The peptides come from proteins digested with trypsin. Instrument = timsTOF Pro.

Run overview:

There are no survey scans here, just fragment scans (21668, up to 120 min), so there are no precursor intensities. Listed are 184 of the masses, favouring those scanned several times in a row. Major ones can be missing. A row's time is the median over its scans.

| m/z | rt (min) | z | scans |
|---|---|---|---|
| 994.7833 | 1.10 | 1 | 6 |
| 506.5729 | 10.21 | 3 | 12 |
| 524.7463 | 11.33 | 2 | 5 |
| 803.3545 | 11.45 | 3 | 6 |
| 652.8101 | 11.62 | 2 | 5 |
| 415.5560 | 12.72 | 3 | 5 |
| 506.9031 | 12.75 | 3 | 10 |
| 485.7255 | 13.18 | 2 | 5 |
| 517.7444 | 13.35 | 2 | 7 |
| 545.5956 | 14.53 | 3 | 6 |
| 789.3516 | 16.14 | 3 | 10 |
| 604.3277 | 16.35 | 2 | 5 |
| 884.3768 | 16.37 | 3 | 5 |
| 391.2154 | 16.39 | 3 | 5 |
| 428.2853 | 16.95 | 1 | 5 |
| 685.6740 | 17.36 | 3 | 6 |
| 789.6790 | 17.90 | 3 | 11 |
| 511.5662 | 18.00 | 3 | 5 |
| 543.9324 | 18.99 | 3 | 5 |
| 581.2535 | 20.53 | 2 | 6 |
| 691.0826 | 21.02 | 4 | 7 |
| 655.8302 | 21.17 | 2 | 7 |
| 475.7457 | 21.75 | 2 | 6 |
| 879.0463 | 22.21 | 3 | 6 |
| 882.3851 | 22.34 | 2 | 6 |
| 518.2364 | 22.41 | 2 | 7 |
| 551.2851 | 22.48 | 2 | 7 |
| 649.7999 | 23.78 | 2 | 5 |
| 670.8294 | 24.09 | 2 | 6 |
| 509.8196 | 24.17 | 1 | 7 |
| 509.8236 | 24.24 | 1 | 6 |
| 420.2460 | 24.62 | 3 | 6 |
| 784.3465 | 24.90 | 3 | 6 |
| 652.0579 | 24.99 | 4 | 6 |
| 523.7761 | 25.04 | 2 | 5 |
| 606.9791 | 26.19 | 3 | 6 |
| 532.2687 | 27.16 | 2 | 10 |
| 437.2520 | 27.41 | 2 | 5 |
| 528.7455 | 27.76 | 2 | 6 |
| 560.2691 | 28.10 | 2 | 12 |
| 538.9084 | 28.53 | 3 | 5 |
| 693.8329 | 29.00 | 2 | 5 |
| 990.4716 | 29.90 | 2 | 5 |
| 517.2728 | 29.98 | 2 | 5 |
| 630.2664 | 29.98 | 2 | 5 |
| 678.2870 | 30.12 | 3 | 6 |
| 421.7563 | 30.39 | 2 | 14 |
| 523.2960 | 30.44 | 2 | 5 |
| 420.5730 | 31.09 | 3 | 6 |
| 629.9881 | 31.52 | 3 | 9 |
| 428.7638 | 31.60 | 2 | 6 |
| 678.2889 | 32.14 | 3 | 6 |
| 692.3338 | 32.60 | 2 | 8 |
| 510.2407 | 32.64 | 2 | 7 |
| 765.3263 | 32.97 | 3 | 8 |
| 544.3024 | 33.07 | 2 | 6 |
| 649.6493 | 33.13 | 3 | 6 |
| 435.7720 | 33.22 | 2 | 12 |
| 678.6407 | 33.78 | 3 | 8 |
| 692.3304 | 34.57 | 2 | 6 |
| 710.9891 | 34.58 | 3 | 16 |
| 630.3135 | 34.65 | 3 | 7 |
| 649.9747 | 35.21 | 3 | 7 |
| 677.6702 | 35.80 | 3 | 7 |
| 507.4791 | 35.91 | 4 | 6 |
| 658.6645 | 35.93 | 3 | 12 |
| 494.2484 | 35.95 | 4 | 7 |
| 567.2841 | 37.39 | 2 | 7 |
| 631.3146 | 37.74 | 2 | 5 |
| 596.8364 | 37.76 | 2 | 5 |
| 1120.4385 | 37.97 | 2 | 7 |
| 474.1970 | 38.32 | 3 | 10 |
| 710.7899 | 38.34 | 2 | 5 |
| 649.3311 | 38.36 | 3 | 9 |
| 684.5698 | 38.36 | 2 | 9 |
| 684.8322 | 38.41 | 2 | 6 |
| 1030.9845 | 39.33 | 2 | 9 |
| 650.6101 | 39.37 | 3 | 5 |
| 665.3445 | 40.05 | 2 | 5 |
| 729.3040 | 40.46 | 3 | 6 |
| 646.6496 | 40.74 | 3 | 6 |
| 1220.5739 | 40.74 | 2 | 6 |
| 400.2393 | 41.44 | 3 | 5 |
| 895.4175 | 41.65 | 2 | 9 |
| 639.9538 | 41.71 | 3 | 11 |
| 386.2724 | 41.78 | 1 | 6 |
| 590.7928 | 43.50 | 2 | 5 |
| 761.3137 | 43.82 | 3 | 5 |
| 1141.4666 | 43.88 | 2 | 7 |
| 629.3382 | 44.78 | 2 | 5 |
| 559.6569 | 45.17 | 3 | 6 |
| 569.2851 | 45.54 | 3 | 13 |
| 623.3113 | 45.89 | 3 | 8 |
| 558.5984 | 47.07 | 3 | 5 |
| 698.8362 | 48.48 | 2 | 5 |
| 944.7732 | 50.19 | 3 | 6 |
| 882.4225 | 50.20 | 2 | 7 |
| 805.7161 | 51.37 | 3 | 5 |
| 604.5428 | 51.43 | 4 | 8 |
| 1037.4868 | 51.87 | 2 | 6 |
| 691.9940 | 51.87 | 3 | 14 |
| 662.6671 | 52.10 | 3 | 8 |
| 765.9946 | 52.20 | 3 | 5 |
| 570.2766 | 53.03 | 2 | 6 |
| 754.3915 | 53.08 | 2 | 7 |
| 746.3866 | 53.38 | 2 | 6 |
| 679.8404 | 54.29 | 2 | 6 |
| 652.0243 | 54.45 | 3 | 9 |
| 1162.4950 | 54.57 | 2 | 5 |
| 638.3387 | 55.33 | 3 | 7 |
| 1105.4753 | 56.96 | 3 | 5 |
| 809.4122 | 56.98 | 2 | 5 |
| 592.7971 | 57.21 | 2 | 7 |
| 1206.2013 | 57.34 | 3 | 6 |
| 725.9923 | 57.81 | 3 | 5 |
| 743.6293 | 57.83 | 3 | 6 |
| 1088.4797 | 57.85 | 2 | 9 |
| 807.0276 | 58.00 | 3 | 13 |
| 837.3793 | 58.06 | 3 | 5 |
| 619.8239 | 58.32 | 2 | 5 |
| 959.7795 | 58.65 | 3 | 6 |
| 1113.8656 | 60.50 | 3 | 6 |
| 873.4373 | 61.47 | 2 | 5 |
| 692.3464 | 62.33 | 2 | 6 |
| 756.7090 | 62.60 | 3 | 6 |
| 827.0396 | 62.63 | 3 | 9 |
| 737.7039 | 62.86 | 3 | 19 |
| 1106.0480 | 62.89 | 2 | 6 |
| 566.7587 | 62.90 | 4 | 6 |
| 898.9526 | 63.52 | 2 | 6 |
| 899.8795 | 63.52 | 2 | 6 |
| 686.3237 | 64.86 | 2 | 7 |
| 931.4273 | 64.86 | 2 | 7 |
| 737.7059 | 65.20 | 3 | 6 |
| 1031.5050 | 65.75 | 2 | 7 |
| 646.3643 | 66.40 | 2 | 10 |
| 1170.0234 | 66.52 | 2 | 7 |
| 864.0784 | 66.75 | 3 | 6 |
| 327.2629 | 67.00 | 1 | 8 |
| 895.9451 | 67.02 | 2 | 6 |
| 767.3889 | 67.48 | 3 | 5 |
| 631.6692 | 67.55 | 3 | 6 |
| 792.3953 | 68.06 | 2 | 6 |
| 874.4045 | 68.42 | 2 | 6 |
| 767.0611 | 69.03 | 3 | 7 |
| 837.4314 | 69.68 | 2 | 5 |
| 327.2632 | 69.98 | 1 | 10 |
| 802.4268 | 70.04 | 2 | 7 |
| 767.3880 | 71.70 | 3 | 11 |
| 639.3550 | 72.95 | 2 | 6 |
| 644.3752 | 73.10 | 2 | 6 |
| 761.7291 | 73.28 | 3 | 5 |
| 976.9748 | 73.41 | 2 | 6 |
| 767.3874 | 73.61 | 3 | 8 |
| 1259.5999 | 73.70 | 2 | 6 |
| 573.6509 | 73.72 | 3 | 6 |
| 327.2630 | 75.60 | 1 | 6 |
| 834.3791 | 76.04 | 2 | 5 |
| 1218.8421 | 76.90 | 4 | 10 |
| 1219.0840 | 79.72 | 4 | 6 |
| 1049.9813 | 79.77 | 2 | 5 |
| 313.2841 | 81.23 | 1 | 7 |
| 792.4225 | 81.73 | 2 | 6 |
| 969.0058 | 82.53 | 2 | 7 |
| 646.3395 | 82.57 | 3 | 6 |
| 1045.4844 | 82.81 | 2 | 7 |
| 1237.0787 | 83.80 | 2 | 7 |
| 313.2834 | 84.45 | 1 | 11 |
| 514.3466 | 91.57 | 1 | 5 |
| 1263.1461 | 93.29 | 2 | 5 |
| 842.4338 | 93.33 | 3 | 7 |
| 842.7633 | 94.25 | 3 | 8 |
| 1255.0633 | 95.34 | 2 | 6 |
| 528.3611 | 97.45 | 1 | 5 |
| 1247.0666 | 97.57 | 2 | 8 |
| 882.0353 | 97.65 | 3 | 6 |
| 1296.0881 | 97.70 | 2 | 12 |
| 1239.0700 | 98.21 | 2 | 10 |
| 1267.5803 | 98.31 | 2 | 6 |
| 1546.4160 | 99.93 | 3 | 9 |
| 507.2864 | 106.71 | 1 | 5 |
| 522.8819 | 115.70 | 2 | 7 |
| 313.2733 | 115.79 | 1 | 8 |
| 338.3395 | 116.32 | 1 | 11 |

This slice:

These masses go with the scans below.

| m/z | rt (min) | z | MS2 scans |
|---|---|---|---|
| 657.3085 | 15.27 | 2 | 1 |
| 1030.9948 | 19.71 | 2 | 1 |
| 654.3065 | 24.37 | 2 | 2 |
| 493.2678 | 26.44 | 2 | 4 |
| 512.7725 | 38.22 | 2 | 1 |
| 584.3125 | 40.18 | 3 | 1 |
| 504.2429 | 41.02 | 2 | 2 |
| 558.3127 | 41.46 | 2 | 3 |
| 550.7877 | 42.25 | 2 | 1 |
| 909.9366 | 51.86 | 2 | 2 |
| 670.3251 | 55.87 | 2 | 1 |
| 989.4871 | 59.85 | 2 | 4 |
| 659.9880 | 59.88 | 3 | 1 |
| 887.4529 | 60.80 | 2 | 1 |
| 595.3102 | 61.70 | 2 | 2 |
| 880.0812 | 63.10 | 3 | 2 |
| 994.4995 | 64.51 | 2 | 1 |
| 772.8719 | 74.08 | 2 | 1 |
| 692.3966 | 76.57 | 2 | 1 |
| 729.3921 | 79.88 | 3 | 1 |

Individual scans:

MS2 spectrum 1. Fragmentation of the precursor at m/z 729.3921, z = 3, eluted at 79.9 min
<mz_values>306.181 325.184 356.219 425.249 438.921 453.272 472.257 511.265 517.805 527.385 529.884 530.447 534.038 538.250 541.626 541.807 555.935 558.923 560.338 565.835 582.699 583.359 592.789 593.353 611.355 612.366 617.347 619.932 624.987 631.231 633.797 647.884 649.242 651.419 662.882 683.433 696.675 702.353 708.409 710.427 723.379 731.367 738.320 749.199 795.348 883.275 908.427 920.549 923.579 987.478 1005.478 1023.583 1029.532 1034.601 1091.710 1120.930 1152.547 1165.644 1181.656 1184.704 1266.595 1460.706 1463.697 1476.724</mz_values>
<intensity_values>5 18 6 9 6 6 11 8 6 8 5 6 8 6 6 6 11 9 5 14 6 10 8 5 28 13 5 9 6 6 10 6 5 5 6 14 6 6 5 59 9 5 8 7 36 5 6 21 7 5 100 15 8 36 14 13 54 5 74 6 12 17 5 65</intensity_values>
Suggested sequence: RLGANVVPINFPIGAEDEFK
Est. probability: 90%
Fragment ions:
y9	1005.48
b11	1181.66
y13	1476.72
b7	710.43
y10	1152.55
y7	795.35
b10	1034.60
b6	611.36
b9	920.55
internal PIN	325.18
y11	1266.60
a6	583.36
y11^2	633.80
precursor-H2O^3	723.38
y6	738.32
y8	908.43
b10^2	517.81
y4	538.25
b6^2	306.18
b6-H2O	593.35
y9-H2O	987.48

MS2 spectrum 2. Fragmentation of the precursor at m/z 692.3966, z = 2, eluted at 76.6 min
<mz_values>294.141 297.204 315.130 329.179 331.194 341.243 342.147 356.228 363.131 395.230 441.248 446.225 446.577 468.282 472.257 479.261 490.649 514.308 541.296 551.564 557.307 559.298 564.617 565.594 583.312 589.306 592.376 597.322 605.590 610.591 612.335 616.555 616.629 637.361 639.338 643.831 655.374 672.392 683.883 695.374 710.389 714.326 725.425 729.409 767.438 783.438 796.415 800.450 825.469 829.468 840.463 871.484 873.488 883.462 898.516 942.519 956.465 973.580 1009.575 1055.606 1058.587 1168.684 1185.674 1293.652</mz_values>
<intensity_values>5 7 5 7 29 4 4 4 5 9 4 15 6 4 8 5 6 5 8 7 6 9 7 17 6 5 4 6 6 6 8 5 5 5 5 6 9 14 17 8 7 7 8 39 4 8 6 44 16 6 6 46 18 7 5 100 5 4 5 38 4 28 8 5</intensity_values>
Suggested sequence: TNILAAAGLLDPSK
Est. probability: 99%
Fragment ions:
y10	942.52
y9	871.48
y8	800.45
y7	729.41
y11	1055.61
y3	331.19
y12	1168.68
precursor-NH3^2	683.88
b9	825.47
y4	446.23
y6	672.39
y5	559.30
b7	655.37
y5-H2O	541.30
b8-NH3	695.37
b3	329.18
b7-H2O	637.36

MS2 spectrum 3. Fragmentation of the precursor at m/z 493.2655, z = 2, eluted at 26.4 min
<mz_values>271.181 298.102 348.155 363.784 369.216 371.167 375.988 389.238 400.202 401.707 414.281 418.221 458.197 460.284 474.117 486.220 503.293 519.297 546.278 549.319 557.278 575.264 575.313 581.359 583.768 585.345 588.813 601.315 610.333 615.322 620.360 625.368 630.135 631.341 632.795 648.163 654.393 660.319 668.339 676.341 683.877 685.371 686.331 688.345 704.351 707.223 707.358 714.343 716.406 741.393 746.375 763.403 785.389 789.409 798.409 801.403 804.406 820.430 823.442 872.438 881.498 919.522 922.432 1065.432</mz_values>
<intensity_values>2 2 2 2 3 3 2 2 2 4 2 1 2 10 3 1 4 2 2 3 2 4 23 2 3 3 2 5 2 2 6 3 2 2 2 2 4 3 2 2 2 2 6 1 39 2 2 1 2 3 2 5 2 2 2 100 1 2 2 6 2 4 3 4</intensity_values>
Suggested sequence: LAPEDATIR
Est. probability: 99%
Fragment ions:
y7	801.40
y6	704.35
y5	575.31
y4	460.28
y8	872.44

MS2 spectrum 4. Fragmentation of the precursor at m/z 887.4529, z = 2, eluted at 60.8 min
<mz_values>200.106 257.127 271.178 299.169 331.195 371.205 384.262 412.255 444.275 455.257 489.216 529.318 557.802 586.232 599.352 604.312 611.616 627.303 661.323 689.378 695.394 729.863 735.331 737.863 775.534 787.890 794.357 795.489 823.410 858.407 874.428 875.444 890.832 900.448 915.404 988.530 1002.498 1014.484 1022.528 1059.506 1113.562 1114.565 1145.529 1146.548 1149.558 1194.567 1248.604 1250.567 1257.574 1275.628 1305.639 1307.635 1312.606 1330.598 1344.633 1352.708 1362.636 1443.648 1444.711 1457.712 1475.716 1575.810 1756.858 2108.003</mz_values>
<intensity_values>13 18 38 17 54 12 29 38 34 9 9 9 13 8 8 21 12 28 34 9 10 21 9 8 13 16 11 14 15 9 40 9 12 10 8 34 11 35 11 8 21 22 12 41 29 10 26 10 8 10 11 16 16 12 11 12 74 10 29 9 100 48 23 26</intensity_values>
Suggested sequence: GAAVLGGTC(cam)LNVGC(cam)IPSK
Est. probability: 99%
Fragment ions:
y14	1475.72
y13	1362.64
y3	331.20
y8	874.43
b5	412.26
b11	1014.48
y4	444.28
y6	661.32
y11	1248.60
b12 13C	1114.57
b12	1113.56
y14-NH3^2	729.86
y5	604.31
b4	299.17
y15^2	787.89
b14-H2O	1312.61
y16^2	823.41
b3	200.11
b14	1330.60
y12	1305.64
y13-H2O	1344.63
b10	900.45
y14-H2O	1457.71

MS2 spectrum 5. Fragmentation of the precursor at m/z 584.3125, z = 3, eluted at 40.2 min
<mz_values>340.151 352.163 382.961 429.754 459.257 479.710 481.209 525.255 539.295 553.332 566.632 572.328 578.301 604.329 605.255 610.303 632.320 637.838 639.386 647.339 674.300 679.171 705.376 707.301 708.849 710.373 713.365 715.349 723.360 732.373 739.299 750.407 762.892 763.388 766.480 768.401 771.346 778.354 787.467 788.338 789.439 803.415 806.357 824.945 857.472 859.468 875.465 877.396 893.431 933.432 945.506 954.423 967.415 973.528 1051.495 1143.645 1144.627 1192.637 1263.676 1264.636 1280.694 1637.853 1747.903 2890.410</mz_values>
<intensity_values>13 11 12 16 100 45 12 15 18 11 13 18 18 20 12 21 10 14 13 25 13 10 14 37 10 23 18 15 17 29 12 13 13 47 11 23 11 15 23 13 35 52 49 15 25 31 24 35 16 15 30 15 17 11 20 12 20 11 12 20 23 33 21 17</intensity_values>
Suggested sequence: LIDEHGLDASKIPGTGK
Est. probability: 99%
Fragment ions:
y5	459.26
y16	1637.85
y8	787.47
y13	1280.69
b10	1051.50
precursor-H2O^3	578.30
y12^2	572.33
b8	893.43
y9^2	429.75
b12-H2O^2	637.84
y14^2	705.38
y15^2	762.89
y12	1143.65
y13-NH3	1263.68
y10	973.53

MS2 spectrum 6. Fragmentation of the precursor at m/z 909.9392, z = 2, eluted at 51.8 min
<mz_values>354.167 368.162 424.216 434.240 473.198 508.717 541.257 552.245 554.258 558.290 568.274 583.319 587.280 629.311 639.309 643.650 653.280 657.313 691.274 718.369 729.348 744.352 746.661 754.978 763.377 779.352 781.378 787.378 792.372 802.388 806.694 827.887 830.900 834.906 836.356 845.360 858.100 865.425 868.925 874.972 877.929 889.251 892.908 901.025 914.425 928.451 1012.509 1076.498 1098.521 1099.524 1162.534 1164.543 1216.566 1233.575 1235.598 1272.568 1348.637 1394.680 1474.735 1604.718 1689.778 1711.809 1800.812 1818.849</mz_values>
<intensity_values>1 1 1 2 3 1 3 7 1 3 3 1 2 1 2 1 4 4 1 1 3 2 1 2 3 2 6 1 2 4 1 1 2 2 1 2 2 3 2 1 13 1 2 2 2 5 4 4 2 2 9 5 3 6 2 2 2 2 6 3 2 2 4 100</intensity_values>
Suggested sequence: ASGEQLASFFKTEM(ox)EK
Est. probability: 99%
Fragment ions:
precursor	1818.85
precursor-CH4SO^2	877.93
y9	1162.53
y10	1233.58
y12	1474.74
y6	781.38
y7	928.45
y5	653.28
y13^2	802.39
b7	657.31
y6-H2O	763.38
b6-H2O	568.27
y10-NH3	1216.57
b5	473.20
y12-NH3^2	729.35
y14^2	830.90
b7-H2O	639.31
b8	744.35
b15-H2O^2	827.89

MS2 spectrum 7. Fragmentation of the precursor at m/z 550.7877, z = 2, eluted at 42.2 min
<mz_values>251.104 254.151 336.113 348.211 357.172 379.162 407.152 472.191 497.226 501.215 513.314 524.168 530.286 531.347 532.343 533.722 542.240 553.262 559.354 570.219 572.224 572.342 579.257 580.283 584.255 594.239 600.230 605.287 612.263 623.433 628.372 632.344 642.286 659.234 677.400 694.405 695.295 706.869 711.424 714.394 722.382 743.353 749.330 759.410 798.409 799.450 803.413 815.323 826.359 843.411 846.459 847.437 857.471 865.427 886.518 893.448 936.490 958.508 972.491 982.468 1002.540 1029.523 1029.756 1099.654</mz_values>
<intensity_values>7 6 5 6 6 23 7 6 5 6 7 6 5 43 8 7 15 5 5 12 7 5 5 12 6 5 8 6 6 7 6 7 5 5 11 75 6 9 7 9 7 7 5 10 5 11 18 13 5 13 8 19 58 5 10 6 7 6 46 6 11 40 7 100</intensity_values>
Suggested sequence: AGDYYLGTIK
Est. probability: 99%
Fragment ions:
y6	694.41
y7	857.47
y8	972.49
y5	531.35
y9	1029.52
b5	570.22
y6-NH3	677.40
b4	407.15

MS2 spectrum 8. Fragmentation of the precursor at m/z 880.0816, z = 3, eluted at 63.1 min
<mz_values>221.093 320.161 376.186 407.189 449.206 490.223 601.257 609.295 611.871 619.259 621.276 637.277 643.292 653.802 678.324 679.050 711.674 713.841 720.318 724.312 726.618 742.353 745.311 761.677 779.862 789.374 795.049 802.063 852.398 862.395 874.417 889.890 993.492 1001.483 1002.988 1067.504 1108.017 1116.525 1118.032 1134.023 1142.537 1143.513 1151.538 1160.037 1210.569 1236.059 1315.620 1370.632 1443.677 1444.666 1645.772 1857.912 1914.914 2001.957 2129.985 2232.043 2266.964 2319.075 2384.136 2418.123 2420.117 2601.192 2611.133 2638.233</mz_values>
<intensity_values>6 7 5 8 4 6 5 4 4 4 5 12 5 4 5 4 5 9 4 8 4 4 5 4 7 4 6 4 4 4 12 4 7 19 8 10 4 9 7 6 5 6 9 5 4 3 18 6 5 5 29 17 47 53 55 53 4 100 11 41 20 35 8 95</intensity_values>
Suggested sequence: GYVSTESGVLSDQPYGFNTRFEGK
Est. probability: 90%
Fragment ions:
y21	2319.08
precursor	2638.23
y18	2001.96
y20	2232.04
y17	1914.91
y22	2418.12
y14	1645.77
y18^2	1001.48
y11	1315.62
y16	1857.91
precursor-NH3^3	874.42
b6	637.28
y21-NH3^2	1151.54
y20^2	1116.53
y12-NH3^2	713.84
b7	724.31
b4	407.19
b3	320.16
y13^2	779.86
b10	993.49
b2	221.09
b5-H2O	490.22
y12	1443.68
y21^2	1160.04
b6-H2O	619.26
y20-NH3^2	1108.02
b9-H2O	862.40

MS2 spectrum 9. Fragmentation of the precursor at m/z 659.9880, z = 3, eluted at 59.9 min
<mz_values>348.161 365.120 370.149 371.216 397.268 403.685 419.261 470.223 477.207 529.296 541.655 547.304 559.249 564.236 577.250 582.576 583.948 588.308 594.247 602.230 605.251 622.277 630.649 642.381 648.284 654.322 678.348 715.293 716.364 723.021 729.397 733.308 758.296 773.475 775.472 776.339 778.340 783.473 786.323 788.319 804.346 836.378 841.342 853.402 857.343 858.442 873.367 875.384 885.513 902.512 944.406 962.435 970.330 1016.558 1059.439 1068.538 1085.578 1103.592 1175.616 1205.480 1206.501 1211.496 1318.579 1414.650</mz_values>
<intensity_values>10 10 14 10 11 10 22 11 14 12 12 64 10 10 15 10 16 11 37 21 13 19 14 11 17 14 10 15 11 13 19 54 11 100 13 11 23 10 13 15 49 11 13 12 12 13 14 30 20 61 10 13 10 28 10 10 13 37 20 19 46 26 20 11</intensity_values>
Suggested sequence: APSYADQAASNELLETGIK
Est. probability: 99%
Fragment ions:
y7	773.48
y5	547.30
y8	902.51
b7	733.31
b8	804.35
y10	1103.59
b9	875.38
y9	1016.56
b13	1318.58
b7-H2O	715.29
precursor-NH3^3	654.32
y10-H2O	1085.58
b6	605.25
y5-H2O	529.30
y16-NH3^2	853.40
y6-H2O	642.38
b14-NH3	1414.65
b10-H2O	944.41
b11-NH3	1059.44

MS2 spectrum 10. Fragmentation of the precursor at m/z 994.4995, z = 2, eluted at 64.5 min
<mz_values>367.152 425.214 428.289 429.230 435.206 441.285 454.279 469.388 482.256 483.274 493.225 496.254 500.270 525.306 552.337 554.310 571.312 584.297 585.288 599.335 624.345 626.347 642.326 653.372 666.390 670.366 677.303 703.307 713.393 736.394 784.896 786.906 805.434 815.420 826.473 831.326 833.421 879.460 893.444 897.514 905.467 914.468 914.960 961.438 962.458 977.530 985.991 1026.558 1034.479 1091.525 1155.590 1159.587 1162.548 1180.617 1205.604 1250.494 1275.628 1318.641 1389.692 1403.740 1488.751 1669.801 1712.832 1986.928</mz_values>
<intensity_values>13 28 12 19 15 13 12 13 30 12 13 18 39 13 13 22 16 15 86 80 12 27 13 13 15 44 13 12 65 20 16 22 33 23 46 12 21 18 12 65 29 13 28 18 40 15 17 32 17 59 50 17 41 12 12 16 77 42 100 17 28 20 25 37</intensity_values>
Suggested sequence: VTEVAVAYEEAIKPAANAAA
Est. probability: 90%
Fragment ions:
y14	1389.69
y7	585.29
b6	599.34
b12	1275.63
y10	897.51
y8	713.39
b10	1091.53
y12	1155.59
y9	826.47
b7	670.37
y13	1318.64
b11	1162.55
b9	962.46
b5	500.27
a8	805.43
y11	1026.56
b5-H2O	482.26
b18-H2O^2	905.47
y15	1488.75
internal PAANA	425.21
b8-H2O	815.42
b8	833.42
b4	429.23
b13	1403.74
precursor-NH3^2	985.99
b18^2	914.47

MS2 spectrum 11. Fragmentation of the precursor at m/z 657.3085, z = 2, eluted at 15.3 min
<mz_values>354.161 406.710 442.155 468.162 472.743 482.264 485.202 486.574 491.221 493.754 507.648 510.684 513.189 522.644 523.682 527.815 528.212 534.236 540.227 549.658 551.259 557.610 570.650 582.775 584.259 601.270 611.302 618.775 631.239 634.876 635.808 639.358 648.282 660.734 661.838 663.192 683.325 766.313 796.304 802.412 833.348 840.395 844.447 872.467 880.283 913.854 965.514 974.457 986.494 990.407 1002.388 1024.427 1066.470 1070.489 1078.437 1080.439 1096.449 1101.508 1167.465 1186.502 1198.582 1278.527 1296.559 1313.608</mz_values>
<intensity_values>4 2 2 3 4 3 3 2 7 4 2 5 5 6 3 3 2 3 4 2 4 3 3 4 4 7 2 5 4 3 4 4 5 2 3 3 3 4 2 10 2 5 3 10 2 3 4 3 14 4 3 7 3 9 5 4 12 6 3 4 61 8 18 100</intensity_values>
Suggested sequence: DPDNAYRYTAK
Est. probability: 99%
Fragment ions:
precursor	1313.61
y10	1198.58
y8	986.49
b9	1096.45
y7	872.47
b5	513.19
b9-NH3^2	540.23
y9^2	551.26
y8^2	493.75
b10^2	584.26
y4	482.26
b4	442.16

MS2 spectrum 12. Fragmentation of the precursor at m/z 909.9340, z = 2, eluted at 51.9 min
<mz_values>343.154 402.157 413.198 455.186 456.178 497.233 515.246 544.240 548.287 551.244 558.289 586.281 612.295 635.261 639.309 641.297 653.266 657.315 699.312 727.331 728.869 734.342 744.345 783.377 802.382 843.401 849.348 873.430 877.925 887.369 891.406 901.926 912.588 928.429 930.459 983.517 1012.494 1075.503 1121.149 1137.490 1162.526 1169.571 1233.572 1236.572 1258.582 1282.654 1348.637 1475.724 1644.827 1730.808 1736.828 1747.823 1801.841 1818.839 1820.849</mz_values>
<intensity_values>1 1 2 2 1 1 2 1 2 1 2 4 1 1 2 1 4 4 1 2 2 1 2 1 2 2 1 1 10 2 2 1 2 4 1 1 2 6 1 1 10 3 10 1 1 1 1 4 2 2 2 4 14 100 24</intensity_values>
The same precursor as scan 6 and at about the same time. The peaks in common include scan 6's b7, b8, y5, y9, y10 and y13^2.
Suggested sequence: ASGEQLASFFKTEM(ox)EK
Est. probability: 90%
Fragment ions:
precursor	1818.84
y10	1233.57
precursor-CH4SO^2	877.93
y9	1162.53
y8	1075.50
b6	586.28
b7	657.32
y15	1747.82
y5	653.27
y7	928.43
y10-CH4SO	1169.57
b8-NH3	727.33
b8	744.35
b5-H2O	455.19
b7-H2O	639.31
y15-NH3	1730.81
y13^2	802.38
y12-H2O^2	728.87
b9	891.41
internal SGEQ	402.16
y5-H2O	635.26
y11-CH4SO	1282.65
b5-NH3	456.18

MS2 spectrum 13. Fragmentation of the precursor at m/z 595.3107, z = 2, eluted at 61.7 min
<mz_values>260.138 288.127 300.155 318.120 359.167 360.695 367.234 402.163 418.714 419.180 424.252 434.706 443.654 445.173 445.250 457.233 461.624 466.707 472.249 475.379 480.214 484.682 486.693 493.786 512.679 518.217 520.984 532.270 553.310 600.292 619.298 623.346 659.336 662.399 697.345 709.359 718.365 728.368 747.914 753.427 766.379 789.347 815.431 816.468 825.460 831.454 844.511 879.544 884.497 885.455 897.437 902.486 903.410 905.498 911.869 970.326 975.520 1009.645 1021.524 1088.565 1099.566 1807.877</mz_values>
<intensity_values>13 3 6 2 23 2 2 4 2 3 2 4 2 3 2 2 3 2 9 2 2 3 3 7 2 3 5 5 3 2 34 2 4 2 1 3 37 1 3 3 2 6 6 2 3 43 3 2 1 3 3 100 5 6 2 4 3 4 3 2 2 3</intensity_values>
Suggested sequence: TWALVSIDER
Est. probability: 99%
Fragment ions:
y8	902.49
y7	831.45
y6	718.37
y5	619.30
b3	359.17
a2	260.14
b4	472.25
y4	532.27
y3-NH3	402.16
b5-H2O	553.31
y3	419.18
b7-H2O	753.43
b2	288.13
y8-NH3	885.46
y9	1088.57

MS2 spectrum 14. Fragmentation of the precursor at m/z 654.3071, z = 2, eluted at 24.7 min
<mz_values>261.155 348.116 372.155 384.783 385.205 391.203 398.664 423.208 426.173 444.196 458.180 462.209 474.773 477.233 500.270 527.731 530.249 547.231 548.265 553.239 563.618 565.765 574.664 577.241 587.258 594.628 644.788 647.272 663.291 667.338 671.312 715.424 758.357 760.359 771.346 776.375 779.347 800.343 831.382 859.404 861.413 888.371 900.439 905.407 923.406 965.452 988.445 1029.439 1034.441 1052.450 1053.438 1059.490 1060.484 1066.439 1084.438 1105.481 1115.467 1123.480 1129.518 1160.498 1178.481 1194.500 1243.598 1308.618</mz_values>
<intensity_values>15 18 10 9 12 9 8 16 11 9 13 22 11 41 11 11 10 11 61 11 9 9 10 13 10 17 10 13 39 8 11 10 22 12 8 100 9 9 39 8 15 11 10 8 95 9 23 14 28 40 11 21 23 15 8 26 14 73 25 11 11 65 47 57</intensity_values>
Suggested sequence: unidentified

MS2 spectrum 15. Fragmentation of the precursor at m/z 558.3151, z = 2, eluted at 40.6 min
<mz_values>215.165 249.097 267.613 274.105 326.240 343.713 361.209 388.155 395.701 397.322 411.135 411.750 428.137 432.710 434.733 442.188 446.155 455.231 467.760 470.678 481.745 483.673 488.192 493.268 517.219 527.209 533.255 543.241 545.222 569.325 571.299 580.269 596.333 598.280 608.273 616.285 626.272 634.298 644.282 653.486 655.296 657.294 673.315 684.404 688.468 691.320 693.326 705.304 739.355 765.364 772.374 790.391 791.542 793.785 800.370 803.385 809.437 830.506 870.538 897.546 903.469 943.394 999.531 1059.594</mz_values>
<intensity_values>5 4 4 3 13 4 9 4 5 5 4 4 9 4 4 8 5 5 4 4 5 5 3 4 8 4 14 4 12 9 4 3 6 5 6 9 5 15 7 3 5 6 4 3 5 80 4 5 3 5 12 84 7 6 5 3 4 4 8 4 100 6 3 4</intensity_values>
Suggested sequence: VLLVGTGDDVK
Est. probability: 99%
Fragment ions:
y9	903.47
y8	790.39
y7	691.32
y6	634.30
y5	533.26
b3	326.24
y8-H2O	772.37
y6-H2O	616.29
y3	361.21
y8^2	395.70
y7-H2O	673.32
y10-NH3	999.53

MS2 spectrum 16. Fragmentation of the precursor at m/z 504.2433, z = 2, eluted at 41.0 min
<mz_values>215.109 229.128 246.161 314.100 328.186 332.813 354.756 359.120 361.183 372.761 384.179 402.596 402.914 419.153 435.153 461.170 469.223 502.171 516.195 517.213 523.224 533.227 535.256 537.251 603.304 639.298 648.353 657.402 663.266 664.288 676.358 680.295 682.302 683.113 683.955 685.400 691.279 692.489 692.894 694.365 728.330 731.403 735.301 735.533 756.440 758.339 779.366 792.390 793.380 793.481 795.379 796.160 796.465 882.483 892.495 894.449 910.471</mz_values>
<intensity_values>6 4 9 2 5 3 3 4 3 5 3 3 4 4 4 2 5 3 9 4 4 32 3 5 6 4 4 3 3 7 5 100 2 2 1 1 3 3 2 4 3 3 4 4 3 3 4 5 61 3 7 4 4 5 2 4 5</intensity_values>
Suggested sequence: DVLFGDDAR
Est. probability: 98%
Fragment ions:
y6	680.30
y7	793.38
y5	533.23
y5-NH3	516.20
b3	328.19
internal GDDA	359.12
y2-NH3	229.13
y3	361.18
y6-NH3	663.27

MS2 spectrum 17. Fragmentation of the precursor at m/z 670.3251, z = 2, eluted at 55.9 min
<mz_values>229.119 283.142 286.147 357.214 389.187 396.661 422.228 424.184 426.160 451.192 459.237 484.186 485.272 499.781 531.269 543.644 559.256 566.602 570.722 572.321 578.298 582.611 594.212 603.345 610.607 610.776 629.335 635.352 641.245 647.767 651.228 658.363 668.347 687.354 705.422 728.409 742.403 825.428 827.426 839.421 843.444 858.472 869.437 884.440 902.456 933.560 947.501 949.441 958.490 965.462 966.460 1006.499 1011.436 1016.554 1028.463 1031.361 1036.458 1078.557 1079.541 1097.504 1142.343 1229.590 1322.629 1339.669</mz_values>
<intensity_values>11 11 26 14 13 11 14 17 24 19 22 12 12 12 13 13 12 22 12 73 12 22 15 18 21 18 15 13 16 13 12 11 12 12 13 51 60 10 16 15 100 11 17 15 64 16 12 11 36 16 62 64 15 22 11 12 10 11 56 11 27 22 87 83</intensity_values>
Suggested sequence: EGFYDGVIFHR
Est. probability: 99%
Fragment ions:
y7	843.44
y4	572.32
y8	1006.50
y6	728.41
internal FYD	426.16
y3	459.24
b5-H2O	594.21
y7^2	422.23
b6-H2O	651.23
b9	1028.46
y7-H2O	825.43

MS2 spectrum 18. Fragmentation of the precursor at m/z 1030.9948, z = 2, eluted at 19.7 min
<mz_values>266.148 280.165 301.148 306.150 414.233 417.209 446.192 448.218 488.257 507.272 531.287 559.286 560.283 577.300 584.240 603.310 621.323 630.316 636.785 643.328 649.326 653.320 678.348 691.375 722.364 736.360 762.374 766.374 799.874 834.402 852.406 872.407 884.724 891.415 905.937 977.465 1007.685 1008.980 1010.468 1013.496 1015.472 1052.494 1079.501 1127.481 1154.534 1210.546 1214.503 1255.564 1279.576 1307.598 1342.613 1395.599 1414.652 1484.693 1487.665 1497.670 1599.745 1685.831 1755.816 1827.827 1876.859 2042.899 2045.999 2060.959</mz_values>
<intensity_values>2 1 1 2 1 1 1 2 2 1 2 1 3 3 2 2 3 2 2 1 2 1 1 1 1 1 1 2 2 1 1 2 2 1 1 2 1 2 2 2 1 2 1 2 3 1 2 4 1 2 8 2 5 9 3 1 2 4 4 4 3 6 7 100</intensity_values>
Suggested sequence: AYAASLAASTSGASSSSRSNSK
Est. probability: 90%
Fragment ions:
precursor	2060.96
y16	1484.69
y14	1342.61
b20	1827.83
y19	1755.82
y13	1255.56
b6	577.30
y12	1154.53
b3	306.15
b7-H2O	630.32
y10	1010.47
y8-H2O	834.40
y4-H2O	417.21
b5-H2O	446.19
y8	852.41
y6	678.35
b6-H2O	559.29

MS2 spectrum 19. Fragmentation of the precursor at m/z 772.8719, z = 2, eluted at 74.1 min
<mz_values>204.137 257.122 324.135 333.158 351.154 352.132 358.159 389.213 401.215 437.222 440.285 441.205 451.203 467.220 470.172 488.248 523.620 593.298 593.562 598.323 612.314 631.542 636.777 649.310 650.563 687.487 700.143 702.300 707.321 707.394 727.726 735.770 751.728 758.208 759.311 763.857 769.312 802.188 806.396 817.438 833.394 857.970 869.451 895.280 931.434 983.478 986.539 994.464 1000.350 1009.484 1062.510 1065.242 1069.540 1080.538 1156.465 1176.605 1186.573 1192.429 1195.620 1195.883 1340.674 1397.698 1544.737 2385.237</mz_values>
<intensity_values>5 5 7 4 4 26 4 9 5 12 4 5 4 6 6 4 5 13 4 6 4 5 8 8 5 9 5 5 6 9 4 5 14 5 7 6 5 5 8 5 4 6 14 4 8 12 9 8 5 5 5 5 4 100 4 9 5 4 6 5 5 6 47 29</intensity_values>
Suggested sequence: M(ox)GFLPNYIGFNAGK
Est. probability: 99%
Fragment ions:
y10	1080.54
b3	352.13
y8	869.45
y6	593.30
y9	983.48
y4	389.21
y11-NH3	1176.61
a3	324.14
precursor-H2O^2	763.86
y13	1397.70
b9	1009.48
y12	1340.67
y2	204.14
b4-CH4SO	401.22
b6-CH4SO	612.31
internal LPNY	488.25

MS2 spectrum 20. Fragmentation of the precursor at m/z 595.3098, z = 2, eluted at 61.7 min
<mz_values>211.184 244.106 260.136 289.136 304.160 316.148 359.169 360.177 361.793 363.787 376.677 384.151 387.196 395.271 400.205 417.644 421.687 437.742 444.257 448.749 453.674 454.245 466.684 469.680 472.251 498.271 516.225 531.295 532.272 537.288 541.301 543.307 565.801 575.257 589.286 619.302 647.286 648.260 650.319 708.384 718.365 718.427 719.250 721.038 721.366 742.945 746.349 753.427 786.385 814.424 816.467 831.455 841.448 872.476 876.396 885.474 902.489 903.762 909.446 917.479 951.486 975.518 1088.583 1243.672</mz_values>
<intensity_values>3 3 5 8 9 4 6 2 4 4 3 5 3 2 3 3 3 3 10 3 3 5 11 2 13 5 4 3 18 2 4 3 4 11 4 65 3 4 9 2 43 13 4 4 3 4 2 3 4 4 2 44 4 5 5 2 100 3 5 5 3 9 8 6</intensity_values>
The same precursor as scan 13 and at about the same time. The peaks in common include that scan's b3, b4, y4, y5, y6, y7, y8 and y9.
Suggested sequence: TWALVSIDER
Est. probability: 99%
Fragment ions:
y8	902.49
y5	619.30
y7	831.46
y6	718.37
y4	532.27
b4	472.25
a4	444.26
y2	304.16
y9	1088.58
b3	359.17
b4-H2O	454.25
a2	260.14
internal SID	316.15
y7-NH3	814.42
b7-H2O	753.43
y8-NH3	885.47

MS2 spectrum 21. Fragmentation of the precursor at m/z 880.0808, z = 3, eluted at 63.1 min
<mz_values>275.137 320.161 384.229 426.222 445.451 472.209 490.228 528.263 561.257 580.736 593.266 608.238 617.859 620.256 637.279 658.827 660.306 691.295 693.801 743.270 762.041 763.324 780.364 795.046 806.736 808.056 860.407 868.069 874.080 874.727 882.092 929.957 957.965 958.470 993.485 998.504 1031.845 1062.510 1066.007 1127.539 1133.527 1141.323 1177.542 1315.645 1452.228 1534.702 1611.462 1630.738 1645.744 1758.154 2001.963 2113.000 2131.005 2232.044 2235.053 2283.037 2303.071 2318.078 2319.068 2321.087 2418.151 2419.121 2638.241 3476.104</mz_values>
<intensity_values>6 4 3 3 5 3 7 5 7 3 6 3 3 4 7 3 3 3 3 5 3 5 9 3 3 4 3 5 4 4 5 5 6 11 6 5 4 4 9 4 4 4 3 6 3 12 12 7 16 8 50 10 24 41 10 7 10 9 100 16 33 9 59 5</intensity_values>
Same precursor as scan 8 and at about the same time. Shared peaks include that scan's b6, b10, y11, y14, y18, y20, y21 and y22.
Suggested sequence: GYVSTESGVLSDQPYGFNTRFEGK
Est. probability: 90%
Fragment ions:
y21	2319.07
precursor	2638.24
y18	2001.96
y20	2232.04
y22	2418.15
y19	2131.01
y14	1645.74
y17^2 13C	958.47
y19-H2O	2113.00
y19^2	1066.01
b6	637.28
b5-H2O	490.23
y11	1315.65
b10	993.49
y17^2	957.97
y8	998.50
y9^2	528.26
b8-H2O	763.32
b3	320.16
precursor-H2O^3	874.08
b11-H2O	1062.51
y7^2	426.22
b12-H2O	1177.54

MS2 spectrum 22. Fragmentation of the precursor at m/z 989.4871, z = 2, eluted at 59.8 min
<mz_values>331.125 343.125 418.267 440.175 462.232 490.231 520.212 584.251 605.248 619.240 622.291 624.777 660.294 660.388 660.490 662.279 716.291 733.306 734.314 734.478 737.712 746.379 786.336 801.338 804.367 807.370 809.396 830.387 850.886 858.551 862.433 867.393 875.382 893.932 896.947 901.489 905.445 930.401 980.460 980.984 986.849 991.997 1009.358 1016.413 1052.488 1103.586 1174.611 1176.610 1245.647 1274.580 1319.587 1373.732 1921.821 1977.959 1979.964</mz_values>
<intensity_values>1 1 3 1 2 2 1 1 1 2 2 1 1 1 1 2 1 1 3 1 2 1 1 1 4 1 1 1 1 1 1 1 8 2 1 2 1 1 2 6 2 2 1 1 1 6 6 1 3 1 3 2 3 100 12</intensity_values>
The same neutral mass as scan 9, in a different charge state and at about the same time. Recurring here: that scan's b6, b7, b9 and y10.
Suggested sequence: APSYADQAASNELLETGIK
Est. probability: 90%
Fragment ions:
precursor	1977.96
b9	875.38
y10	1103.59
y11	1174.61
precursor-NH3^2	980.98
b8	804.37
y12	1245.65
y4	418.27
y13	1373.73
precursor-H2O^2	980.46
b5	490.23
a5	462.23
y17^2	905.45
b6	605.25
y17-NH3^2	896.95
internal SNE	331.13
b7-NH3	716.29
b8-H2O	786.34
y6	660.39
b7	733.31

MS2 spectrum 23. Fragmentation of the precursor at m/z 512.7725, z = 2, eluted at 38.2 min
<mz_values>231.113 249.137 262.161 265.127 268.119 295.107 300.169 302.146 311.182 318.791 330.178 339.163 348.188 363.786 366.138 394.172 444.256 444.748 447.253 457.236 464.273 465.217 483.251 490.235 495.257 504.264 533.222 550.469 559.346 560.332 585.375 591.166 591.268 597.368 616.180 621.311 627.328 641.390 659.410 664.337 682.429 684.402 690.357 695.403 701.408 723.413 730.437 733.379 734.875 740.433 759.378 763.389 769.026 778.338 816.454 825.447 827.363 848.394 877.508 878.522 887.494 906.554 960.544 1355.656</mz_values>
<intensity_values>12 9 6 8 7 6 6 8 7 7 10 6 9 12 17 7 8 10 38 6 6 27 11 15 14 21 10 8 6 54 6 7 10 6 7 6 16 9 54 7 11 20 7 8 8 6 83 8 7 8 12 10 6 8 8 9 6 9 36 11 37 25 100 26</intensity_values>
Suggested sequence: M(ox)FAVIVSGGK
Est. probability: 99%
Fragment ions:
y8	730.44
y7	659.41
y6	560.33
y5	447.25
y9	877.51
b4	465.22
precursor-NH3^2	504.26
b2-CH4SO	231.11
y4-H2O	330.18
y7-H2O	641.39
y4	348.19
b3-CH4SO	302.15
b2	295.11

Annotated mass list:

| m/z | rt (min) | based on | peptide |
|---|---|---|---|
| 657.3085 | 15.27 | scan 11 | DPDNAYRYTAK |
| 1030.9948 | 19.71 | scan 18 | AYAASLAASTSGASSSSRSNSK |
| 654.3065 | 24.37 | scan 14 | unknown |
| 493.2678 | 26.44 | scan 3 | LAPEDATIR |
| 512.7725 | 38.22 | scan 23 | M(ox)FAVIVSGGK |
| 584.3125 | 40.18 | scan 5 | LIDEHGLDASKIPGTGK |
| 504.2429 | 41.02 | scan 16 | DVLFGDDAR |
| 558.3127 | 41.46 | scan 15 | VLLVGTGDDVK |
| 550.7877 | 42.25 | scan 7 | AGDYYLGTIK |
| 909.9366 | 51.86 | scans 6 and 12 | ASGEQLASFFKTEM(ox)EK |
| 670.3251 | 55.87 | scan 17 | EGFYDGVIFHR |
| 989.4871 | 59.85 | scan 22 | APSYADQAASNELLETGIK |
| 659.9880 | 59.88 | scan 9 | APSYADQAASNELLETGIK |
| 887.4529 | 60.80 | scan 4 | GAAVLGGTC(cam)LNVGC(cam)IPSK |
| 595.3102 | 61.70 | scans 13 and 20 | TWALVSIDER |
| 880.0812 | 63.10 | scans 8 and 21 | GYVSTESGVLSDQPYGFNTRFEGK |
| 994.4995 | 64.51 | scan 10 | VTEVAVAYEEAIKPAANAAA |
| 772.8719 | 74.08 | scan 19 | M(ox)GFLPNYIGFNAGK |
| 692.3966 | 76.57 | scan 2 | TNILAAAGLLDPSK |
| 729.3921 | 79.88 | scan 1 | RLGANVVPINFPIGAEDEFK |